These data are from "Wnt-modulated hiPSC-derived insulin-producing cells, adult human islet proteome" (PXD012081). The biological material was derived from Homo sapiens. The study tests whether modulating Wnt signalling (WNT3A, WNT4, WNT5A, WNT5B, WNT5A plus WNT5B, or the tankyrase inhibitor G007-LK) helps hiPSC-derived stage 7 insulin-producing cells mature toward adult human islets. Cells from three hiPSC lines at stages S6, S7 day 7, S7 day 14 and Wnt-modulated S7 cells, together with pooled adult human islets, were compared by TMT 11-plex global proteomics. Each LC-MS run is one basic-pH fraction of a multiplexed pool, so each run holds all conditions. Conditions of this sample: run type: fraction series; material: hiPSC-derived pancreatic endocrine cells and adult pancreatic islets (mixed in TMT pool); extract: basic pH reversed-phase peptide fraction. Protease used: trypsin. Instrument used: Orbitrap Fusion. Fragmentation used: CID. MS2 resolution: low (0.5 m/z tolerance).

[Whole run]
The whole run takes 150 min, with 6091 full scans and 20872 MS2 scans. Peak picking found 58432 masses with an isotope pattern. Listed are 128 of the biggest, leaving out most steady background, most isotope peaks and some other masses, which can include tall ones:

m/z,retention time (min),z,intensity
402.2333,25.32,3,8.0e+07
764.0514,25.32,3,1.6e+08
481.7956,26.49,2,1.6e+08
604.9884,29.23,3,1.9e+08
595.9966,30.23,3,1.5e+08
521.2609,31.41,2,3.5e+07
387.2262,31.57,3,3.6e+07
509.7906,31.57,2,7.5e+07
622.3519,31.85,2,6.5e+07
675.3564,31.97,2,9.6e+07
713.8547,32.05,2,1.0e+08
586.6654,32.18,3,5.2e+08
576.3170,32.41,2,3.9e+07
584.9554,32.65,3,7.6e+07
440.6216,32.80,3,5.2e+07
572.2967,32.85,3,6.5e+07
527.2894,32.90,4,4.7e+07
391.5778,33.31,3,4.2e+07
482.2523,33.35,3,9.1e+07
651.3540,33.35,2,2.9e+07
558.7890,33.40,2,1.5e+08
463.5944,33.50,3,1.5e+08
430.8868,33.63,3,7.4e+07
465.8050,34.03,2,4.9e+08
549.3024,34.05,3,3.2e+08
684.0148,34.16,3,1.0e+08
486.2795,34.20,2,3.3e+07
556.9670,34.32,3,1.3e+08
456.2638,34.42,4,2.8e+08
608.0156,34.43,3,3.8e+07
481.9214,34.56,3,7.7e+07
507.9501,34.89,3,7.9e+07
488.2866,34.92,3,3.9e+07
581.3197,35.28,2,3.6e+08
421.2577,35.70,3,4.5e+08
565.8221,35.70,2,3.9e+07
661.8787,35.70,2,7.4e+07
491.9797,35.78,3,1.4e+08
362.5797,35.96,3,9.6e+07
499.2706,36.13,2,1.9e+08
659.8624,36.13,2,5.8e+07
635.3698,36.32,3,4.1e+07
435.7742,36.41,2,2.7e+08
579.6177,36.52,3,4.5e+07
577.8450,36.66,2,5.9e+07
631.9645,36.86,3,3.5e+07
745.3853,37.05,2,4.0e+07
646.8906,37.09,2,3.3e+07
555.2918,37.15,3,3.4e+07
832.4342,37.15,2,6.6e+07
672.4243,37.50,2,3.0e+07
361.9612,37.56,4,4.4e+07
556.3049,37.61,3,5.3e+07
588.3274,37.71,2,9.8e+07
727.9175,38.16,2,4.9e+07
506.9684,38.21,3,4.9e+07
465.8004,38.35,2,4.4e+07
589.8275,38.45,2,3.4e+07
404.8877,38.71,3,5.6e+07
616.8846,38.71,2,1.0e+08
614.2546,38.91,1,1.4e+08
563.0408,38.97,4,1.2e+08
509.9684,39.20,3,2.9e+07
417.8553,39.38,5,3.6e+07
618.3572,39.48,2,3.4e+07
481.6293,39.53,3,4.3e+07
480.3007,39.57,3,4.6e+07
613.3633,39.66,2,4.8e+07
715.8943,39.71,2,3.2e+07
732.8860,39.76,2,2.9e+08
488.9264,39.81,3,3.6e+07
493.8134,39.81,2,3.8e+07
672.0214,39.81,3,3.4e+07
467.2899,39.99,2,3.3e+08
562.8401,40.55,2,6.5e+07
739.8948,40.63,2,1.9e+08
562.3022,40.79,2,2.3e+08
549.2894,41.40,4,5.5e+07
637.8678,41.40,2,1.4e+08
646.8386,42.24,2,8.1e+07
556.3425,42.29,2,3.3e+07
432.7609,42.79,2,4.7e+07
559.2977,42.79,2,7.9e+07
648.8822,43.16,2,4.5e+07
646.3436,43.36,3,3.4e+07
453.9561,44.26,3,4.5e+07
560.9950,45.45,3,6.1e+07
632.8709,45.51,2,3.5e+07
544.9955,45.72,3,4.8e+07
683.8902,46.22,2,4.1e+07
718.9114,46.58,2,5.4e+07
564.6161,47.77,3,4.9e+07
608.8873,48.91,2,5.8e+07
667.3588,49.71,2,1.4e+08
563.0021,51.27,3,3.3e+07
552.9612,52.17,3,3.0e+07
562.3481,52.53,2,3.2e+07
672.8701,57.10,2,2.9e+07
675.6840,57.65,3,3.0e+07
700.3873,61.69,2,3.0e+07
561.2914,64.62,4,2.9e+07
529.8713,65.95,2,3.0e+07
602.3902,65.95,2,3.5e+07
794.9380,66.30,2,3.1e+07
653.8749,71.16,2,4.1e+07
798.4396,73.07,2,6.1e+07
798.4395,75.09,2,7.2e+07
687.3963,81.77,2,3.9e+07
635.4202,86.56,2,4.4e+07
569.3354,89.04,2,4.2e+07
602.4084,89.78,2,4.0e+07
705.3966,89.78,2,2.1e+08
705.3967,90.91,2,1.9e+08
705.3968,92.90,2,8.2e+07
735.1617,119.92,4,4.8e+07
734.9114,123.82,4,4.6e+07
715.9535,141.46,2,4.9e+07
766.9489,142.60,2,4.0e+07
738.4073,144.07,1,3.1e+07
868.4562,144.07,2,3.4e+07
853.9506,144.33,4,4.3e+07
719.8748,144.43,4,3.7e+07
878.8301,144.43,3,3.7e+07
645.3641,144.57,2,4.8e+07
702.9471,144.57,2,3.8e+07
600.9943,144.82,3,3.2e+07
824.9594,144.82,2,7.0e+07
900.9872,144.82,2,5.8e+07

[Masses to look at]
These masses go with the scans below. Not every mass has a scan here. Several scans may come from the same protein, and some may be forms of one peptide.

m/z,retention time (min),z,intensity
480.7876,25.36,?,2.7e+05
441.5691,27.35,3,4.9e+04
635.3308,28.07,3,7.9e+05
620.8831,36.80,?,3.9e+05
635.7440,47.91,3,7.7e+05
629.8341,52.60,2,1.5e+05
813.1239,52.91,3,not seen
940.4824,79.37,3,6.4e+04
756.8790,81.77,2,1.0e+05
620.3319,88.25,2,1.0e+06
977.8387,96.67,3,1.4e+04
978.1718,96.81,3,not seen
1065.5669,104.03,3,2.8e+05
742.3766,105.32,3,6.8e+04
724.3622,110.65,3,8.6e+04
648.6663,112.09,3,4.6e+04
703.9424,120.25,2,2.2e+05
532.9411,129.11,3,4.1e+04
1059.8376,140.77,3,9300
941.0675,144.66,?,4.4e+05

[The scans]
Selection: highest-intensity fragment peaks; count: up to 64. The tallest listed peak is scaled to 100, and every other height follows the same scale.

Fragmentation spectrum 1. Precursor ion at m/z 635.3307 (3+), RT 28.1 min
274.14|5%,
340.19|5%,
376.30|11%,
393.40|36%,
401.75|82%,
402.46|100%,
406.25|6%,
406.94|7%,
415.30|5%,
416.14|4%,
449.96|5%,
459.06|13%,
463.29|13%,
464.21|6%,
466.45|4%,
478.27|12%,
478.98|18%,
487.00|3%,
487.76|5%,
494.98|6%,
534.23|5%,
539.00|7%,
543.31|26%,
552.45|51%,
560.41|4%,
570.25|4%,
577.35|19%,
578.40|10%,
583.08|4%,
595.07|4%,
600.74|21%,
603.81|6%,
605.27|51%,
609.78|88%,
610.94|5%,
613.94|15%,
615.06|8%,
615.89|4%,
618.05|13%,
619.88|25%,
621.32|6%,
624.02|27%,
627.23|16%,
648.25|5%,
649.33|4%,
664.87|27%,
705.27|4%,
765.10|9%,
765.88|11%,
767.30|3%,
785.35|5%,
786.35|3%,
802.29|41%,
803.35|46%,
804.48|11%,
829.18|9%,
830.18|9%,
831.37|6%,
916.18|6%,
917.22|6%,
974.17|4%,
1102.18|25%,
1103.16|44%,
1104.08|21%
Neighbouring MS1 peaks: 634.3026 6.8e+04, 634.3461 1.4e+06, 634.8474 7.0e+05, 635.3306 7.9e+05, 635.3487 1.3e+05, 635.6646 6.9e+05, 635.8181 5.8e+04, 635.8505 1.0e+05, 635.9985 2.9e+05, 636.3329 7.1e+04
Fragment matches:
  340.19 b(2)-H2O
  376.30 y(1)
  401.75 y(6)²⁺
  459.06 b(8)²⁺
  463.29 y(2)
  478.27 b(9)-H2O²⁺
  494.98 y(8)²⁺
  570.25 b(4)
  577.35 y(3)
  600.74 b(11)²⁺
  619.88 b(12)-H2O²⁺
  648.25 y(4)
  705.27 y(5)
  765.10 b(15)²⁺ or y(14)-H2O²⁺
  785.35 y(6)-NH3
  786.35 y(6)-NH3 M+1
  802.29 y(6) or y(15)²⁺
  829.18 b(7)
Candidate: [TMT6plex]-AGPDTSASGEPGANSK[TMT6plex]
Reliability: 99%

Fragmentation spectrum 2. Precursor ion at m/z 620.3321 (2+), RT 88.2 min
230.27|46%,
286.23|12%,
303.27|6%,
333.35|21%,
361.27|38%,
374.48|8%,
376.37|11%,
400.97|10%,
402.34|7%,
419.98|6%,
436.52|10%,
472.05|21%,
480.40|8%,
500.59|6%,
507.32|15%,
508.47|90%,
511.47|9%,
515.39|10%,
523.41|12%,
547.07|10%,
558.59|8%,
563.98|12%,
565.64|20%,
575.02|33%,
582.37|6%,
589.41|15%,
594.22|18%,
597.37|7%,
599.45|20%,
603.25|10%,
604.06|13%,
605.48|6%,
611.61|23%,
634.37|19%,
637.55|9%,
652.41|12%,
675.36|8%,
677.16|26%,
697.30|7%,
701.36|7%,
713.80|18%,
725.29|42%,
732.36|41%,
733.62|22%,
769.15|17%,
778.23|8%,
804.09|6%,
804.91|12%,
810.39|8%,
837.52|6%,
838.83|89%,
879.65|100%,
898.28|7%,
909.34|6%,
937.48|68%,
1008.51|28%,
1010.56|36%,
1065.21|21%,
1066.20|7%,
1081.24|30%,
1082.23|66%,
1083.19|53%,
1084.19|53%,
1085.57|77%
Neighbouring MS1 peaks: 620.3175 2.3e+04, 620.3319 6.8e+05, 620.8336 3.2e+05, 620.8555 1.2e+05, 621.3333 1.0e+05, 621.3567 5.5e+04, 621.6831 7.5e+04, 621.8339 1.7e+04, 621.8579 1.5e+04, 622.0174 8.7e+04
Fragment matches:
  286.23 y(3)-NH3
  303.27 y(3)
  333.35 a(1)
  361.27 b(1)
  402.34 y(4)
  480.40 a(2)
  508.47 b(2)
  515.39 y(5)
  611.61 prec-H2O²⁺
  675.36 y(6)
  697.30 a(4)
  725.29 b(4)
  732.36 y(7)
  810.39 a(5)
  879.65 y(8)
  937.48 b(6)
  1008.51 b(7)
Candidate: [TMT6plex]-MFGC[Carbamidomethyl]LVAGR
Reliability: 99%

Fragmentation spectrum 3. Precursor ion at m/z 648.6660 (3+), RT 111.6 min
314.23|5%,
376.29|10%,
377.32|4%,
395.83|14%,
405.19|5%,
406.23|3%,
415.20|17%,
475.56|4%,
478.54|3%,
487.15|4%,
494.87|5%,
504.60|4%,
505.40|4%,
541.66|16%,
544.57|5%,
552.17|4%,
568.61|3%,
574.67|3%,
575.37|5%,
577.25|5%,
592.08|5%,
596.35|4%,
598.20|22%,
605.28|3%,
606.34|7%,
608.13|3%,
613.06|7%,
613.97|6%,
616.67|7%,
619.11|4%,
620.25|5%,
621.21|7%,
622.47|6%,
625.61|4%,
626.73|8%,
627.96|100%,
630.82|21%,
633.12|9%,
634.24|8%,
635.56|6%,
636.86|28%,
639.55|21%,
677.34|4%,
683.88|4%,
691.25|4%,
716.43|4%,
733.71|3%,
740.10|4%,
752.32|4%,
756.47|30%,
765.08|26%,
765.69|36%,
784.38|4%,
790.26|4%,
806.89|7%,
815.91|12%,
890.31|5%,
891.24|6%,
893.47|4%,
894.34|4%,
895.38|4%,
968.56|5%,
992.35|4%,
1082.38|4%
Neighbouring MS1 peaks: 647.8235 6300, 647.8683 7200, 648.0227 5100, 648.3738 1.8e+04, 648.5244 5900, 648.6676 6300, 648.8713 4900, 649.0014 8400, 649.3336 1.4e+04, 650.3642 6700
Fragment matches:
  314.23 b(3)
  376.29 y(1)
  395.83 y(5)²⁺
  415.20 b(4)
  626.73 b(12)²⁺
  756.47 y(12)-H2O²⁺
  765.69 y(12)²⁺
  815.91 y(13)²⁺
Candidate: [Acetyl]-SALTPPTDMPTPTTDK[TMT6plex]
Reliability: 99%

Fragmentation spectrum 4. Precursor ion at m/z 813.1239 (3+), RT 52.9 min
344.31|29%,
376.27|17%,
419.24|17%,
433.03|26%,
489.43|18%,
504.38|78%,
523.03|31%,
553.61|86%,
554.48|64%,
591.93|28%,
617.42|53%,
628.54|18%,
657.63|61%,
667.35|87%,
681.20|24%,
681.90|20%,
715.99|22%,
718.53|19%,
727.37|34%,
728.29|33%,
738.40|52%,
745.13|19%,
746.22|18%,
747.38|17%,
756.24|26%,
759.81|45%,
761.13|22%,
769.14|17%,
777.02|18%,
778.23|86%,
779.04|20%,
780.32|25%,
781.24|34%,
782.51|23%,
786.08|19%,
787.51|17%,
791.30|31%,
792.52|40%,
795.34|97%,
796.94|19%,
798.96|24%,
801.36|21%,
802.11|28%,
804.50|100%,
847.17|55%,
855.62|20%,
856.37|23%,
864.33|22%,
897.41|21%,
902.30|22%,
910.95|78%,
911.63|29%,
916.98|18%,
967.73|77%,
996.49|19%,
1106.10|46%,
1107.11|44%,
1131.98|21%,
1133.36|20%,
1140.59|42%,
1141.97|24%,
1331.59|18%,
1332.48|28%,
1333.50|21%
Fragment matches:
  376.27 y(1)
  433.03 b(5)²⁺
  489.43 b(6)²⁺
  504.38 y(3)
  553.61 b(7)²⁺
  617.42 y(4)
  628.54 b(3)
  727.37 b(4) or y(5)-H2O
  787.51 y(13)²⁺
  847.17 b(13)²⁺
  856.37 y(14)²⁺
  910.95 b(14)²⁺
  967.73 b(15)²⁺
  996.49 b(16)²⁺
Candidate: [TMT6plex]-REIVHIQAGQC[Carbamidomethyl]GNQIGAK[TMT6plex]
Reliability: 55%
Close rivals: [TMT6plex]-REIVHLQAGQC[Carbamidomethyl]GNQIGAK[TMT6plex] - 45%
Leucine and isoleucine cannot be told apart here.

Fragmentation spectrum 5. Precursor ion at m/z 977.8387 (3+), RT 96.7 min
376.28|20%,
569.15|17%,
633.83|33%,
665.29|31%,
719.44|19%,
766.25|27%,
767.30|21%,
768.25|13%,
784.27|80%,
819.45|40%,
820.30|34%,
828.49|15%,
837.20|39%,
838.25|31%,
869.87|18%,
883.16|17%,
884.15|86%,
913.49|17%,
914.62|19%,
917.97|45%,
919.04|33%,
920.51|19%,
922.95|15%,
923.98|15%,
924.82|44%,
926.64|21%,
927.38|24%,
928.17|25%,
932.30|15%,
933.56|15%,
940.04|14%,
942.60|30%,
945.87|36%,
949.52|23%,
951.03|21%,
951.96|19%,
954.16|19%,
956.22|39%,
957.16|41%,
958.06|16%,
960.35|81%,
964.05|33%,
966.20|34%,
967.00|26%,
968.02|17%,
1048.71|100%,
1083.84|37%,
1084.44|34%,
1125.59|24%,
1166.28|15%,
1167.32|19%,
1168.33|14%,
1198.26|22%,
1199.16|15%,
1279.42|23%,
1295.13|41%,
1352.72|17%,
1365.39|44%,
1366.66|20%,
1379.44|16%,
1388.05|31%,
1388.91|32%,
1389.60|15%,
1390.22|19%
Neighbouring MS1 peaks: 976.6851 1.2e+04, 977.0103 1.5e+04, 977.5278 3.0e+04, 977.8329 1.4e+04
Fragment matches:
  376.28 y(1)
  665.29 y(3)
  719.44 b(9)²⁺
  766.25 y(4)
  784.27 b(10)²⁺
  819.45 b(11)²⁺
  837.20 y(5)
  883.16 b(12)²⁺
  917.97 b(13)-H2O²⁺
  927.38 b(13)²⁺
  966.20 y(6)
  1083.84 b(16)²⁺
  1166.28 y(8)
  1365.39 y(10)
Candidate: [TMT6plex]-DASFEK[TMT6plex]EATEAQSLEATC[Carbamidomethyl]EK[TMT6plex]
Reliability: 99%

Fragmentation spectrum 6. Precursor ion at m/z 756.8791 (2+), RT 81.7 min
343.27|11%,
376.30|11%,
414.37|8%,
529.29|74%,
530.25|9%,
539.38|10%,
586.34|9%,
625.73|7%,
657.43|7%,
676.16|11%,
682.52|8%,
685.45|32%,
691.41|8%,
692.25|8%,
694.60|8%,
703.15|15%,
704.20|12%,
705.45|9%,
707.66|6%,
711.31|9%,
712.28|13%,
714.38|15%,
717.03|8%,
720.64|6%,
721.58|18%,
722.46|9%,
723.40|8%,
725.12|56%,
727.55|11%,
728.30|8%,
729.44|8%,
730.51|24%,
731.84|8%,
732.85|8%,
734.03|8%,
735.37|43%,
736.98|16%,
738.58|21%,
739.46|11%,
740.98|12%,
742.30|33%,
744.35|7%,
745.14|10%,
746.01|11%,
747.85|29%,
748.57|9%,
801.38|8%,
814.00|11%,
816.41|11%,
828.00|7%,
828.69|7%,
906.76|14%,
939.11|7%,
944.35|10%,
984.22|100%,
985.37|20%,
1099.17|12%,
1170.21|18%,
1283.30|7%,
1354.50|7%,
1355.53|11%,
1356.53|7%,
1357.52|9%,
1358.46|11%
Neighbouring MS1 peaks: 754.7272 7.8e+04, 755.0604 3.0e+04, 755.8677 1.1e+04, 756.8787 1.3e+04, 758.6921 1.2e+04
Fragment matches:
  343.27 b(1)
  529.29 b(3)
  530.25 b(3) M+1
  586.34 b(4)
  657.43 a(5)
  685.45 b(5)
  747.85 prec-H2O²⁺
  748.57 prec-NH3²⁺
  816.41 b(6)
  944.35 b(7)
  984.22 y(8)
  985.37 y(8) M+1
  1099.17 y(9)
  1170.21 y(10)
Candidate: [TMT6plex]-LADGVMQC[Carbamidomethyl]SFR
Reliability: 99%

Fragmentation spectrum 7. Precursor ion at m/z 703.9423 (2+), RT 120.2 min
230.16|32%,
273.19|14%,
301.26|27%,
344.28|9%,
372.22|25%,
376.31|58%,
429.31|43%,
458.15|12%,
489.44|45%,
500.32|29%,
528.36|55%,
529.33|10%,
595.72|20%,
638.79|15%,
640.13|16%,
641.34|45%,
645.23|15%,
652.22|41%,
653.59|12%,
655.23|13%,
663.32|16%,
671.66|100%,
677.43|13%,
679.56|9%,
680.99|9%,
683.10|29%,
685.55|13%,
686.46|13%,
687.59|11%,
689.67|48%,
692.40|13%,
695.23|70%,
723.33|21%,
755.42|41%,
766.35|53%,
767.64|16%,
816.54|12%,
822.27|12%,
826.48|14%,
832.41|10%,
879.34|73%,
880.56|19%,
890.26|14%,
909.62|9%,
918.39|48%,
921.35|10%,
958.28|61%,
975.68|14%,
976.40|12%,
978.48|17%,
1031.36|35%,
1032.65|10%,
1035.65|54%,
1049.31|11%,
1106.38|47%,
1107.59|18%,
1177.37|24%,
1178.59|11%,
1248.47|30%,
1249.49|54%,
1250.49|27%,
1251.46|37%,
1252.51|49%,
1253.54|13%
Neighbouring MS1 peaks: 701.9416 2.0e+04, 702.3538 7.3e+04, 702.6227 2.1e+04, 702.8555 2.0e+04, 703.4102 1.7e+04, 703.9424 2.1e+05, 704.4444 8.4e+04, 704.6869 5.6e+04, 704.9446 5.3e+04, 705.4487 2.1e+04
Fragment matches:
  273.19 a(1)
  301.26 b(1)
  344.28 a(2)
  372.22 b(2)
  376.31 y(1)
  429.31 b(3)
  489.44 y(2)
  528.36 b(4)
  529.33 b(4) M+1
  641.34 b(5)
  652.22 y(3)
  695.23 prec-H2O²⁺
  755.42 b(6)
  766.35 y(4)
  879.34 y(5)
  918.39 b(7)
  978.48 y(6)
  1031.36 b(8)
  1035.65 y(7)
  1106.38 y(8)
Candidate: [TMT6plex]-AAGVLNYLK[TMT6plex]
Reliability: 99%

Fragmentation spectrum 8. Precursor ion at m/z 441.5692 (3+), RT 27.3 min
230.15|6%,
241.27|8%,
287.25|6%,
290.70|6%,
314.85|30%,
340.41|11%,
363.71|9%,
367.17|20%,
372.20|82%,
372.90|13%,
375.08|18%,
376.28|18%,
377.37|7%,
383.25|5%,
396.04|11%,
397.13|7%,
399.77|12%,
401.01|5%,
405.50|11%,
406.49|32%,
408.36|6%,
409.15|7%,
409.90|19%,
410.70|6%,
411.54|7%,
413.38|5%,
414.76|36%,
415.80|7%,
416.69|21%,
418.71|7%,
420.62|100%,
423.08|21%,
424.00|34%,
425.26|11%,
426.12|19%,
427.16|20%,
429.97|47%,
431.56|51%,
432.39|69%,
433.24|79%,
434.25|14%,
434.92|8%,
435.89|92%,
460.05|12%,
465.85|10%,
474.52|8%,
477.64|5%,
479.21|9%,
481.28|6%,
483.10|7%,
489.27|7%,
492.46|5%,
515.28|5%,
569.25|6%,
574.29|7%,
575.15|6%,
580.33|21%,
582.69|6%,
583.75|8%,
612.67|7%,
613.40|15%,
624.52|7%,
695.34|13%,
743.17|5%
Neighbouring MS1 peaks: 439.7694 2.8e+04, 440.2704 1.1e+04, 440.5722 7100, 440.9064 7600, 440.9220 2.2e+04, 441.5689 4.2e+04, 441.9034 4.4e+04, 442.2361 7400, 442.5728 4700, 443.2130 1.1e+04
Fragment matches:
  241.27 b(2)²⁺
  314.85 b(3)²⁺
  367.17 b(1)
  372.20 b(4)²⁺
  376.28 y(1)
  433.24 y(2)
  434.25 y(2) M+1
  435.89 prec-H2O³⁺
  474.52 b(6)²⁺
  479.21 y(6)²⁺
  481.28 b(2)
  580.33 y(3)
  695.34 y(4)
Candidate: [TMT6plex]-HNM[Oxidation]DFGK[TMT6plex]
Reliability: 99%

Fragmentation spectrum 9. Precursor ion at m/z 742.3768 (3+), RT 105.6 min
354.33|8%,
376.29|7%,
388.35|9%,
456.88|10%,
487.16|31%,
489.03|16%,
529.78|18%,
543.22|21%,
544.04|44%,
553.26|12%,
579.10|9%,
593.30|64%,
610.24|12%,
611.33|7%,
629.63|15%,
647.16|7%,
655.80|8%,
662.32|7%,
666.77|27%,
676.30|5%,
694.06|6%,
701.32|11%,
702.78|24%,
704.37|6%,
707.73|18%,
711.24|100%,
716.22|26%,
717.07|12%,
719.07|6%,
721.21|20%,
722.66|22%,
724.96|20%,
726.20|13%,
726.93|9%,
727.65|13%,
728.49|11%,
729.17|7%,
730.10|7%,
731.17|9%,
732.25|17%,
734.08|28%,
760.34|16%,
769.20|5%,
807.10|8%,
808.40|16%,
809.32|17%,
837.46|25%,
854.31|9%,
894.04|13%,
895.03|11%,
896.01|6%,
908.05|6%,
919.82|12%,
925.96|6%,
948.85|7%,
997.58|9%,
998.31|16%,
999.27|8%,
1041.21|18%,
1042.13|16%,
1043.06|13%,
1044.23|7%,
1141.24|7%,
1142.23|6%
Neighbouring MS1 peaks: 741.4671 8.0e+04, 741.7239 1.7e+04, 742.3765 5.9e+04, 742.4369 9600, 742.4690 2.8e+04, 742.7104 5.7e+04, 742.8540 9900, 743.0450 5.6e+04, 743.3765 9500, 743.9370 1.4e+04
Fragment matches:
  354.33 b(5)²⁺
  388.35 y(4) or a(2)
  487.16 b(8)²⁺
  543.22 b(9)²⁺
  553.26 b(3)
  593.30 b(10)²⁺
  610.24 b(4)
  647.16 y(6)
  666.77 b(11)²⁺
  711.24 y(13)²⁺
  760.34 y(14)²⁺
  808.40 y(15)²⁺
  854.31 b(14)²⁺
  919.82 b(15)²⁺
  997.58 b(17)²⁺
Candidate: [TMT6plex]-DAHGPPPALVFSC[Carbamidomethyl]QMGVGR
Reliability: 99%

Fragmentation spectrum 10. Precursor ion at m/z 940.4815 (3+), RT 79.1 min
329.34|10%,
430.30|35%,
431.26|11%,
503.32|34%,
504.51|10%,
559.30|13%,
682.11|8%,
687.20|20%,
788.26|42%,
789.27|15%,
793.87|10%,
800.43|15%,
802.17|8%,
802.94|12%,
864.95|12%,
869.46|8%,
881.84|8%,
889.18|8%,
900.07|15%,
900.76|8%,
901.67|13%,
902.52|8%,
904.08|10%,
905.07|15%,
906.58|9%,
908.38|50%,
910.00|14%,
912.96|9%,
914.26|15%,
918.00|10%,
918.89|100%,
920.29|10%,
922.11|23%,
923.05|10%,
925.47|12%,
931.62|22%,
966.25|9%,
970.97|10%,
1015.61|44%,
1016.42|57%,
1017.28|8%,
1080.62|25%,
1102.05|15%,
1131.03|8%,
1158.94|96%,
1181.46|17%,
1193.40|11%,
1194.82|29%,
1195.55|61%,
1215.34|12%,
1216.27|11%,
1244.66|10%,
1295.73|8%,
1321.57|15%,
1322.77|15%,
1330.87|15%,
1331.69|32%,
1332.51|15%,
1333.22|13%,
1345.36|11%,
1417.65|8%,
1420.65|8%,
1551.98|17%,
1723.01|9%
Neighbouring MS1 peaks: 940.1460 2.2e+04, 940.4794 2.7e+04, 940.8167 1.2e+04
Fragment matches:
  430.30 y(4)
  431.26 y(4) M+1
  503.32 b(3)
  504.51 b(3) M+1
  559.30 y(5)
  682.11 y(12)²⁺
  788.26 b(6)
  789.27 b(6) M+1
  802.17 y(14)²⁺
  901.67 b(7)
  906.58 y(8)-NH3
  1015.61 b(8)
  1016.42 y(18)²⁺
  1102.05 y(20)²⁺
  1131.03 b(19)²⁺
  1158.94 y(21)²⁺
  1195.55 b(20)²⁺
  1244.66 y(23)²⁺
Candidate: [TMT6plex]-TGDLGDINAEQLPGREHLNEPGTR as its M+1 isotope
Reliability: 95%

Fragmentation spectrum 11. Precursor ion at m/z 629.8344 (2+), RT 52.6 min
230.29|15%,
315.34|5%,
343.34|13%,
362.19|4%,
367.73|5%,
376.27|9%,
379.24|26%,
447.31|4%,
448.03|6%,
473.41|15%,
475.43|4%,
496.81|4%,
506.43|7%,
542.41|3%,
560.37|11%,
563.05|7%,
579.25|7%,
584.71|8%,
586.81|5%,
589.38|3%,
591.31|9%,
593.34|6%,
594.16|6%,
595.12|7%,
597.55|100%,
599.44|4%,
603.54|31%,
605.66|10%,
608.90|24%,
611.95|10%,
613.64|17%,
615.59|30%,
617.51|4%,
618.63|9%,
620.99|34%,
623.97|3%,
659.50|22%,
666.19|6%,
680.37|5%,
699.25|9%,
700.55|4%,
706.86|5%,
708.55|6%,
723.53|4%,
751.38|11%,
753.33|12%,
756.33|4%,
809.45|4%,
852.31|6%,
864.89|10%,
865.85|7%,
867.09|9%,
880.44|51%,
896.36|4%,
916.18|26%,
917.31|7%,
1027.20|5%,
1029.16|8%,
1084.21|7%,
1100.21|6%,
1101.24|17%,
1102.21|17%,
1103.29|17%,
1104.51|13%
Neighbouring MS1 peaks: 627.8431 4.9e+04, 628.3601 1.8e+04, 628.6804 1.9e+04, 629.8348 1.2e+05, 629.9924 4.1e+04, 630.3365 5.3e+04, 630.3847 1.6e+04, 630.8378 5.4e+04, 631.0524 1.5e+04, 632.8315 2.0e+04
Fragment matches:
  315.34 a(1)
  343.34 b(1)
  362.19 y(3)-NH3
  379.24 y(3)
  506.43 b(2)
  579.25 y(5)
  593.34 b(3)
  620.99 prec-H2O²⁺
  680.37 b(4)
  751.38 b(5)
  753.33 y(7)
  880.44 b(6)
Candidate: [TMT6plex]-LYSSAEFGR
Reliability: 99%

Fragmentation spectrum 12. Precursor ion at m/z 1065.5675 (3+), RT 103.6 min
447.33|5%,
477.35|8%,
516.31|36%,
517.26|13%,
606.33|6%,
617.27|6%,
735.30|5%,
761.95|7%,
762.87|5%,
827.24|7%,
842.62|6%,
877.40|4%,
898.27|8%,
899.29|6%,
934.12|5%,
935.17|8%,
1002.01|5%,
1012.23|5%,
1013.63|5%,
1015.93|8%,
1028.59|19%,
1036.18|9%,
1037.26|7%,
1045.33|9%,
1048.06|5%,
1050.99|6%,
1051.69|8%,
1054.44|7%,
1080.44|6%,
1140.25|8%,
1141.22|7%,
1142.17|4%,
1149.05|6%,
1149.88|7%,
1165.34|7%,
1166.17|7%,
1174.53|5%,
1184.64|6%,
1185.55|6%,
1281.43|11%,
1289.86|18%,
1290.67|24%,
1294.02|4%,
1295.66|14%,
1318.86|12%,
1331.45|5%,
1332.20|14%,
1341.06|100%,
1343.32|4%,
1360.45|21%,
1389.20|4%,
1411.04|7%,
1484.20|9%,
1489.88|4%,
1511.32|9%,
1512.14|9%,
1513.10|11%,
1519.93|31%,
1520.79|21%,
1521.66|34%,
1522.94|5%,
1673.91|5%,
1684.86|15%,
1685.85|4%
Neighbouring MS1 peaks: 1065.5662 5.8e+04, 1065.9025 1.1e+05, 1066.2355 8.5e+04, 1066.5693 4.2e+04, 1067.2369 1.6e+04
Fragment matches:
  477.35 y(2)
  516.31 b(3)
  517.26 b(3) M+1
  606.33 y(3)
  617.27 b(4)
  735.30 y(4)
  761.95 y(9)²⁺
  827.24 b(6)
  898.27 b(7)
  899.29 b(7) M+1
  934.12 y(12)²⁺
  935.17 y(6)
  1036.18 y(7)
  1037.26 y(7) M+1
  1149.05 y(16)²⁺
  1184.64 y(17)²⁺
  1289.86 y(19)²⁺
  1295.66 b(20)²⁺
Candidate: [TMT6plex]-GNDTPLALESTNTEK[TMT6plex]ETSLEETK[TMT6plex]
Reliability: 99%

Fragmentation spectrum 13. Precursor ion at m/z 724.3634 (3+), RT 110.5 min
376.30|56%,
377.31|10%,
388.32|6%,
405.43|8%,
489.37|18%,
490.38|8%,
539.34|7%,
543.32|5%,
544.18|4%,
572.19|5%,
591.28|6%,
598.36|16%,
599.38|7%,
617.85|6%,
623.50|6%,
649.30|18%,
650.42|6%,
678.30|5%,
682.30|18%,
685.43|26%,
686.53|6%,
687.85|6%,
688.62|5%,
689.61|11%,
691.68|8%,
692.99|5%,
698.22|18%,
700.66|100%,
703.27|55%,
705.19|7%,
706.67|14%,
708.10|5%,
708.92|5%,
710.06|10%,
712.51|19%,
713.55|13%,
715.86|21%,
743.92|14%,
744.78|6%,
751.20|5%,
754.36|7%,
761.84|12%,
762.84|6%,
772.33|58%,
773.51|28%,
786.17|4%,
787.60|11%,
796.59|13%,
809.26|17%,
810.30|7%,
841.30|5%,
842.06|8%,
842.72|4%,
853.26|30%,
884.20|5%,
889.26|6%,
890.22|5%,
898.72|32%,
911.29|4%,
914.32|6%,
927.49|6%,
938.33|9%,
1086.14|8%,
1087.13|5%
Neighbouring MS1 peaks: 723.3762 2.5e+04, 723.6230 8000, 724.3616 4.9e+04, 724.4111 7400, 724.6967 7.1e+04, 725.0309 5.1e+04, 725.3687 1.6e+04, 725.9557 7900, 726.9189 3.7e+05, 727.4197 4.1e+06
Fragment matches:
  376.30 y(1)
  377.31 y(1) M+1
  388.32 b(2)
  405.43 y(4)²⁺
  489.37 y(2)
  490.38 y(2) M+1
  598.36 b(4)
  599.38 b(4) M+1
  623.50 y(7)²⁺
  649.30 y(3)
  650.42 y(3) M+1
  682.30 b(11)²⁺
  685.43 b(5)
  686.53 b(5) M+1
  700.66 y(9)²⁺
  743.92 y(10)²⁺
  761.84 b(12)²⁺
  772.33 b(6)
  773.51 b(6) M+1
  787.60 y(11)²⁺
  809.26 y(4)
  810.30 y(4) M+1
  898.72 b(14)²⁺
  938.33 y(5)
Candidate: [TMT6plex]-ASPLSSPGC[Carbamidomethyl]FEC[Carbamidomethyl]C[Carbamidomethyl]IK[TMT6plex]
Reliability: 99%

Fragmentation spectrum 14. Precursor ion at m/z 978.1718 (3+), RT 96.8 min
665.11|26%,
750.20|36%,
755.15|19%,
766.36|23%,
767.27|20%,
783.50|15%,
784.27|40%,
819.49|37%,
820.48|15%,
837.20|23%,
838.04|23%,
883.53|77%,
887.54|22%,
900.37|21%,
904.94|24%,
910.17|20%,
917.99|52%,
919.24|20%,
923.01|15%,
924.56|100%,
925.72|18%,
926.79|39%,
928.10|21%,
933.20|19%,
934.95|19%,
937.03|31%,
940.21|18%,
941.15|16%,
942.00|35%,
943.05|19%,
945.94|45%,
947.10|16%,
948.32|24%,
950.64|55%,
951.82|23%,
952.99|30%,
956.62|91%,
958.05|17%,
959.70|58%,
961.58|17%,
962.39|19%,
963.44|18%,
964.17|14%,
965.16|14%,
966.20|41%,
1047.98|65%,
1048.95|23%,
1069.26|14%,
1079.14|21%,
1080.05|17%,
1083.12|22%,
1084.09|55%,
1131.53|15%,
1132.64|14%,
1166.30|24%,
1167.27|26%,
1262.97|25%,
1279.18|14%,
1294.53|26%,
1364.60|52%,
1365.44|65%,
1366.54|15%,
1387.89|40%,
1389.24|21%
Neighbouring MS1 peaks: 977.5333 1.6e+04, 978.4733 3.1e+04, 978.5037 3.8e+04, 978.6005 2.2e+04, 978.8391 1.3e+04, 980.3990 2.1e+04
Fragment matches:
  665.11 y(3)
  766.36 y(4)
  784.27 b(10)²⁺
  819.49 b(11)²⁺
  837.20 y(5)
  883.53 b(12)²⁺
  926.79 b(13)²⁺
  966.20 y(6)
  1047.98 b(15)²⁺
  1166.30 y(8)
  1294.53 y(9)
  1365.44 y(10)
  1366.54 y(10) M+1
Candidate: [TMT6plex]-DASFEK[TMT6plex]EATEAQSLEATC[Carbamidomethyl]EK[TMT6plex] as its M+1 isotope
Reliability: 80%

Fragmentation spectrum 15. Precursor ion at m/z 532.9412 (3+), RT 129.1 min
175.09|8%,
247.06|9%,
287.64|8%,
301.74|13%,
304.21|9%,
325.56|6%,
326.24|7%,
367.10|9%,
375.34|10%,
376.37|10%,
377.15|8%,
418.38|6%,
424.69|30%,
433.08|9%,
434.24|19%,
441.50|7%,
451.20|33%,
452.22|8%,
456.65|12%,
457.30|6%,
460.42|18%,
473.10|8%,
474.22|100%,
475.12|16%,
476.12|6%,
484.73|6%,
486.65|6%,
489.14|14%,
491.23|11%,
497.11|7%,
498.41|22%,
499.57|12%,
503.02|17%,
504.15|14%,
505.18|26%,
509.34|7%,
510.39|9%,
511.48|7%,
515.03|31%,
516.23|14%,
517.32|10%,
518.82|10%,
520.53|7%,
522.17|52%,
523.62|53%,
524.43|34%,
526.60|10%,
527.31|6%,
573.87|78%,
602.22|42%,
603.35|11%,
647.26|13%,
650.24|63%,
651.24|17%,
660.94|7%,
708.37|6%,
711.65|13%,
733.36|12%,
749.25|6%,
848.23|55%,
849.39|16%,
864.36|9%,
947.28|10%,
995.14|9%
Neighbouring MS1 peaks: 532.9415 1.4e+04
Fragment matches:
  175.09 y(1)
  325.56 y(5)²⁺
  375.34 y(6)²⁺
  424.69 b(5)²⁺
  433.08 y(3)-H2O or y(7)²⁺
  451.20 y(3)
  452.22 y(3) M+1
  474.22 b(6)²⁺
  489.14 y(8)-H2O²⁺
  498.41 y(8)²⁺
  505.18 y(4)-NH3
  522.17 y(4)
  573.87 b(8)²⁺
  602.22 b(3)
  603.35 b(3) M+1
  647.26 b(9)²⁺
  650.24 y(5)
  651.24 y(5) M+1
  711.65 b(10)²⁺
  733.36 b(4)
  749.25 y(6)
  848.23 b(5)
  849.39 b(5) M+1
  864.36 y(7)
  947.28 b(6)
Candidate: [TMT6plex]-C[Carbamidomethyl]LVMDVQAFER
Reliability: 99%

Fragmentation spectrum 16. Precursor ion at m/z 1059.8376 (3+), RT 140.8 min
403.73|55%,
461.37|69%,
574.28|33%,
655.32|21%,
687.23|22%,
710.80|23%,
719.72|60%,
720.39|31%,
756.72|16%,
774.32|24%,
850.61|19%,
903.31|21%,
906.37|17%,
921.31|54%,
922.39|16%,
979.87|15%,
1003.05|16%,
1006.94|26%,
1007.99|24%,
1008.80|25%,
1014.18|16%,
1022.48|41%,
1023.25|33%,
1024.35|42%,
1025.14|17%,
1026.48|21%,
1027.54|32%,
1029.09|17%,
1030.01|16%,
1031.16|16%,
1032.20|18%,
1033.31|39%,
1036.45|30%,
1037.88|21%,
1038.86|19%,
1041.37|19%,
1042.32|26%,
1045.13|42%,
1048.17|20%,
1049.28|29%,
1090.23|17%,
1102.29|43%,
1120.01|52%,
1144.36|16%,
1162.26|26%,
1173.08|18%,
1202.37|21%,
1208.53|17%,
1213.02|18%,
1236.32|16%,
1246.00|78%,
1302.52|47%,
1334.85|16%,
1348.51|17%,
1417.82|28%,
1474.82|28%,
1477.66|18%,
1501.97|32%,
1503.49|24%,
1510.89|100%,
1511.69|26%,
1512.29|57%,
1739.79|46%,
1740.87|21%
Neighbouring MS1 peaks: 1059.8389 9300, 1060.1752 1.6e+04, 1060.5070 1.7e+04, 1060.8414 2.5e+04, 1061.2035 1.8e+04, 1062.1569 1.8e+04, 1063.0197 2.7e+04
Fragment matches:
  403.73 y(4)²⁺
  461.37 y(5)²⁺ or b(6)²⁺
  574.28 b(3)
  655.32 y(9)²⁺
  687.23 b(4)
  719.72 y(10)²⁺
  774.32 b(5)
  850.61 y(12)²⁺
  903.31 b(6)-H2O or y(5)-H2O
  921.31 y(5) or b(6)
  979.87 y(14)²⁺
  1008.80 y(15)²⁺
  1036.45 y(6)
  1049.28 b(7)
  1120.01 b(18)-H2O²⁺ or y(17)-H2O²⁺
  1202.37 y(18)²⁺
  1208.53 y(8)
  1246.00 y(19)²⁺
  1302.52 y(20)²⁺
  1348.51 b(10)
  1417.82 y(22)²⁺
  1477.66 b(11)
  1739.79 b(13)
  1740.87 b(13) M+1
Candidate: [TMT6plex]-NTEISFQLGEEFDETTADDRNC[Carbamidomethyl]K[TMT6plex]
Reliability: 99%

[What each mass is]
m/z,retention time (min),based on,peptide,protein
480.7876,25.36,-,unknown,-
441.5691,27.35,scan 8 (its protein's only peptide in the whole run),[TMT6plex]-HNM[Oxidation]DFGK[TMT6plex],CMIP (rests on one peptide)
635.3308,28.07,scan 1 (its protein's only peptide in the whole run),[TMT6plex]-AGPDTSASGEPGANSK[TMT6plex],SMPD3 (rests on one peptide)
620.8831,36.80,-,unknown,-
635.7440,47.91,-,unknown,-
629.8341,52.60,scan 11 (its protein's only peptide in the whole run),[TMT6plex]-LYSSAEFGR,SORCS1 (rests on one peptide)
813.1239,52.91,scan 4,[TMT6plex]-REIVHIQAGQC[Carbamidomethyl]GNQIGAK[TMT6plex] (I or L uncertain),TUBB2A (or a close relative)
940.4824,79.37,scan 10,[TMT6plex]-TGDLGDINAEQLPGREHLNEPGTR as its M+1 isotope,PLAA
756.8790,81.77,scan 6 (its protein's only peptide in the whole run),[TMT6plex]-LADGVMQC[Carbamidomethyl]SFR,FRRS1 (rests on one peptide)
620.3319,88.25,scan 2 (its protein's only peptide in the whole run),[TMT6plex]-MFGC[Carbamidomethyl]LVAGR,HIKESHI (rests on one peptide)
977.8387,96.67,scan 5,[TMT6plex]-DASFEK[TMT6plex]EATEAQSLEATC[Carbamidomethyl]EK[TMT6plex],MIA2
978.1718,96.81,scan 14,[TMT6plex]-DASFEK[TMT6plex]EATEAQSLEATC[Carbamidomethyl]EK[TMT6plex] as its M+1 isotope (uncertain),"MIA2, if the peptide is right"
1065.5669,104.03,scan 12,[TMT6plex]-GNDTPLALESTNTEK[TMT6plex]ETSLEETK[TMT6plex],HUWE1
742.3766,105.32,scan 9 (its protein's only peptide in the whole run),[TMT6plex]-DAHGPPPALVFSC[Carbamidomethyl]QMGVGR,PALD1 (rests on one peptide)
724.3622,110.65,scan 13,[TMT6plex]-ASPLSSPGC[Carbamidomethyl]FEC[Carbamidomethyl]C[Carbamidomethyl]IK[TMT6plex],GPM6B (or a close relative)
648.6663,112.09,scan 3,[Acetyl]-SALTPPTDMPTPTTDK[TMT6plex],RUFY3
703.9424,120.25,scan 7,[TMT6plex]-AAGVLNYLK[TMT6plex],RHPN2 (or a close relative)
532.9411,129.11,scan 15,[TMT6plex]-C[Carbamidomethyl]LVMDVQAFER,PRKAR2A
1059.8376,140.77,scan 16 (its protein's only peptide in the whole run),[TMT6plex]-NTEISFQLGEEFDETTADDRNC[Carbamidomethyl]K[TMT6plex],FABP7 (rests on one peptide)
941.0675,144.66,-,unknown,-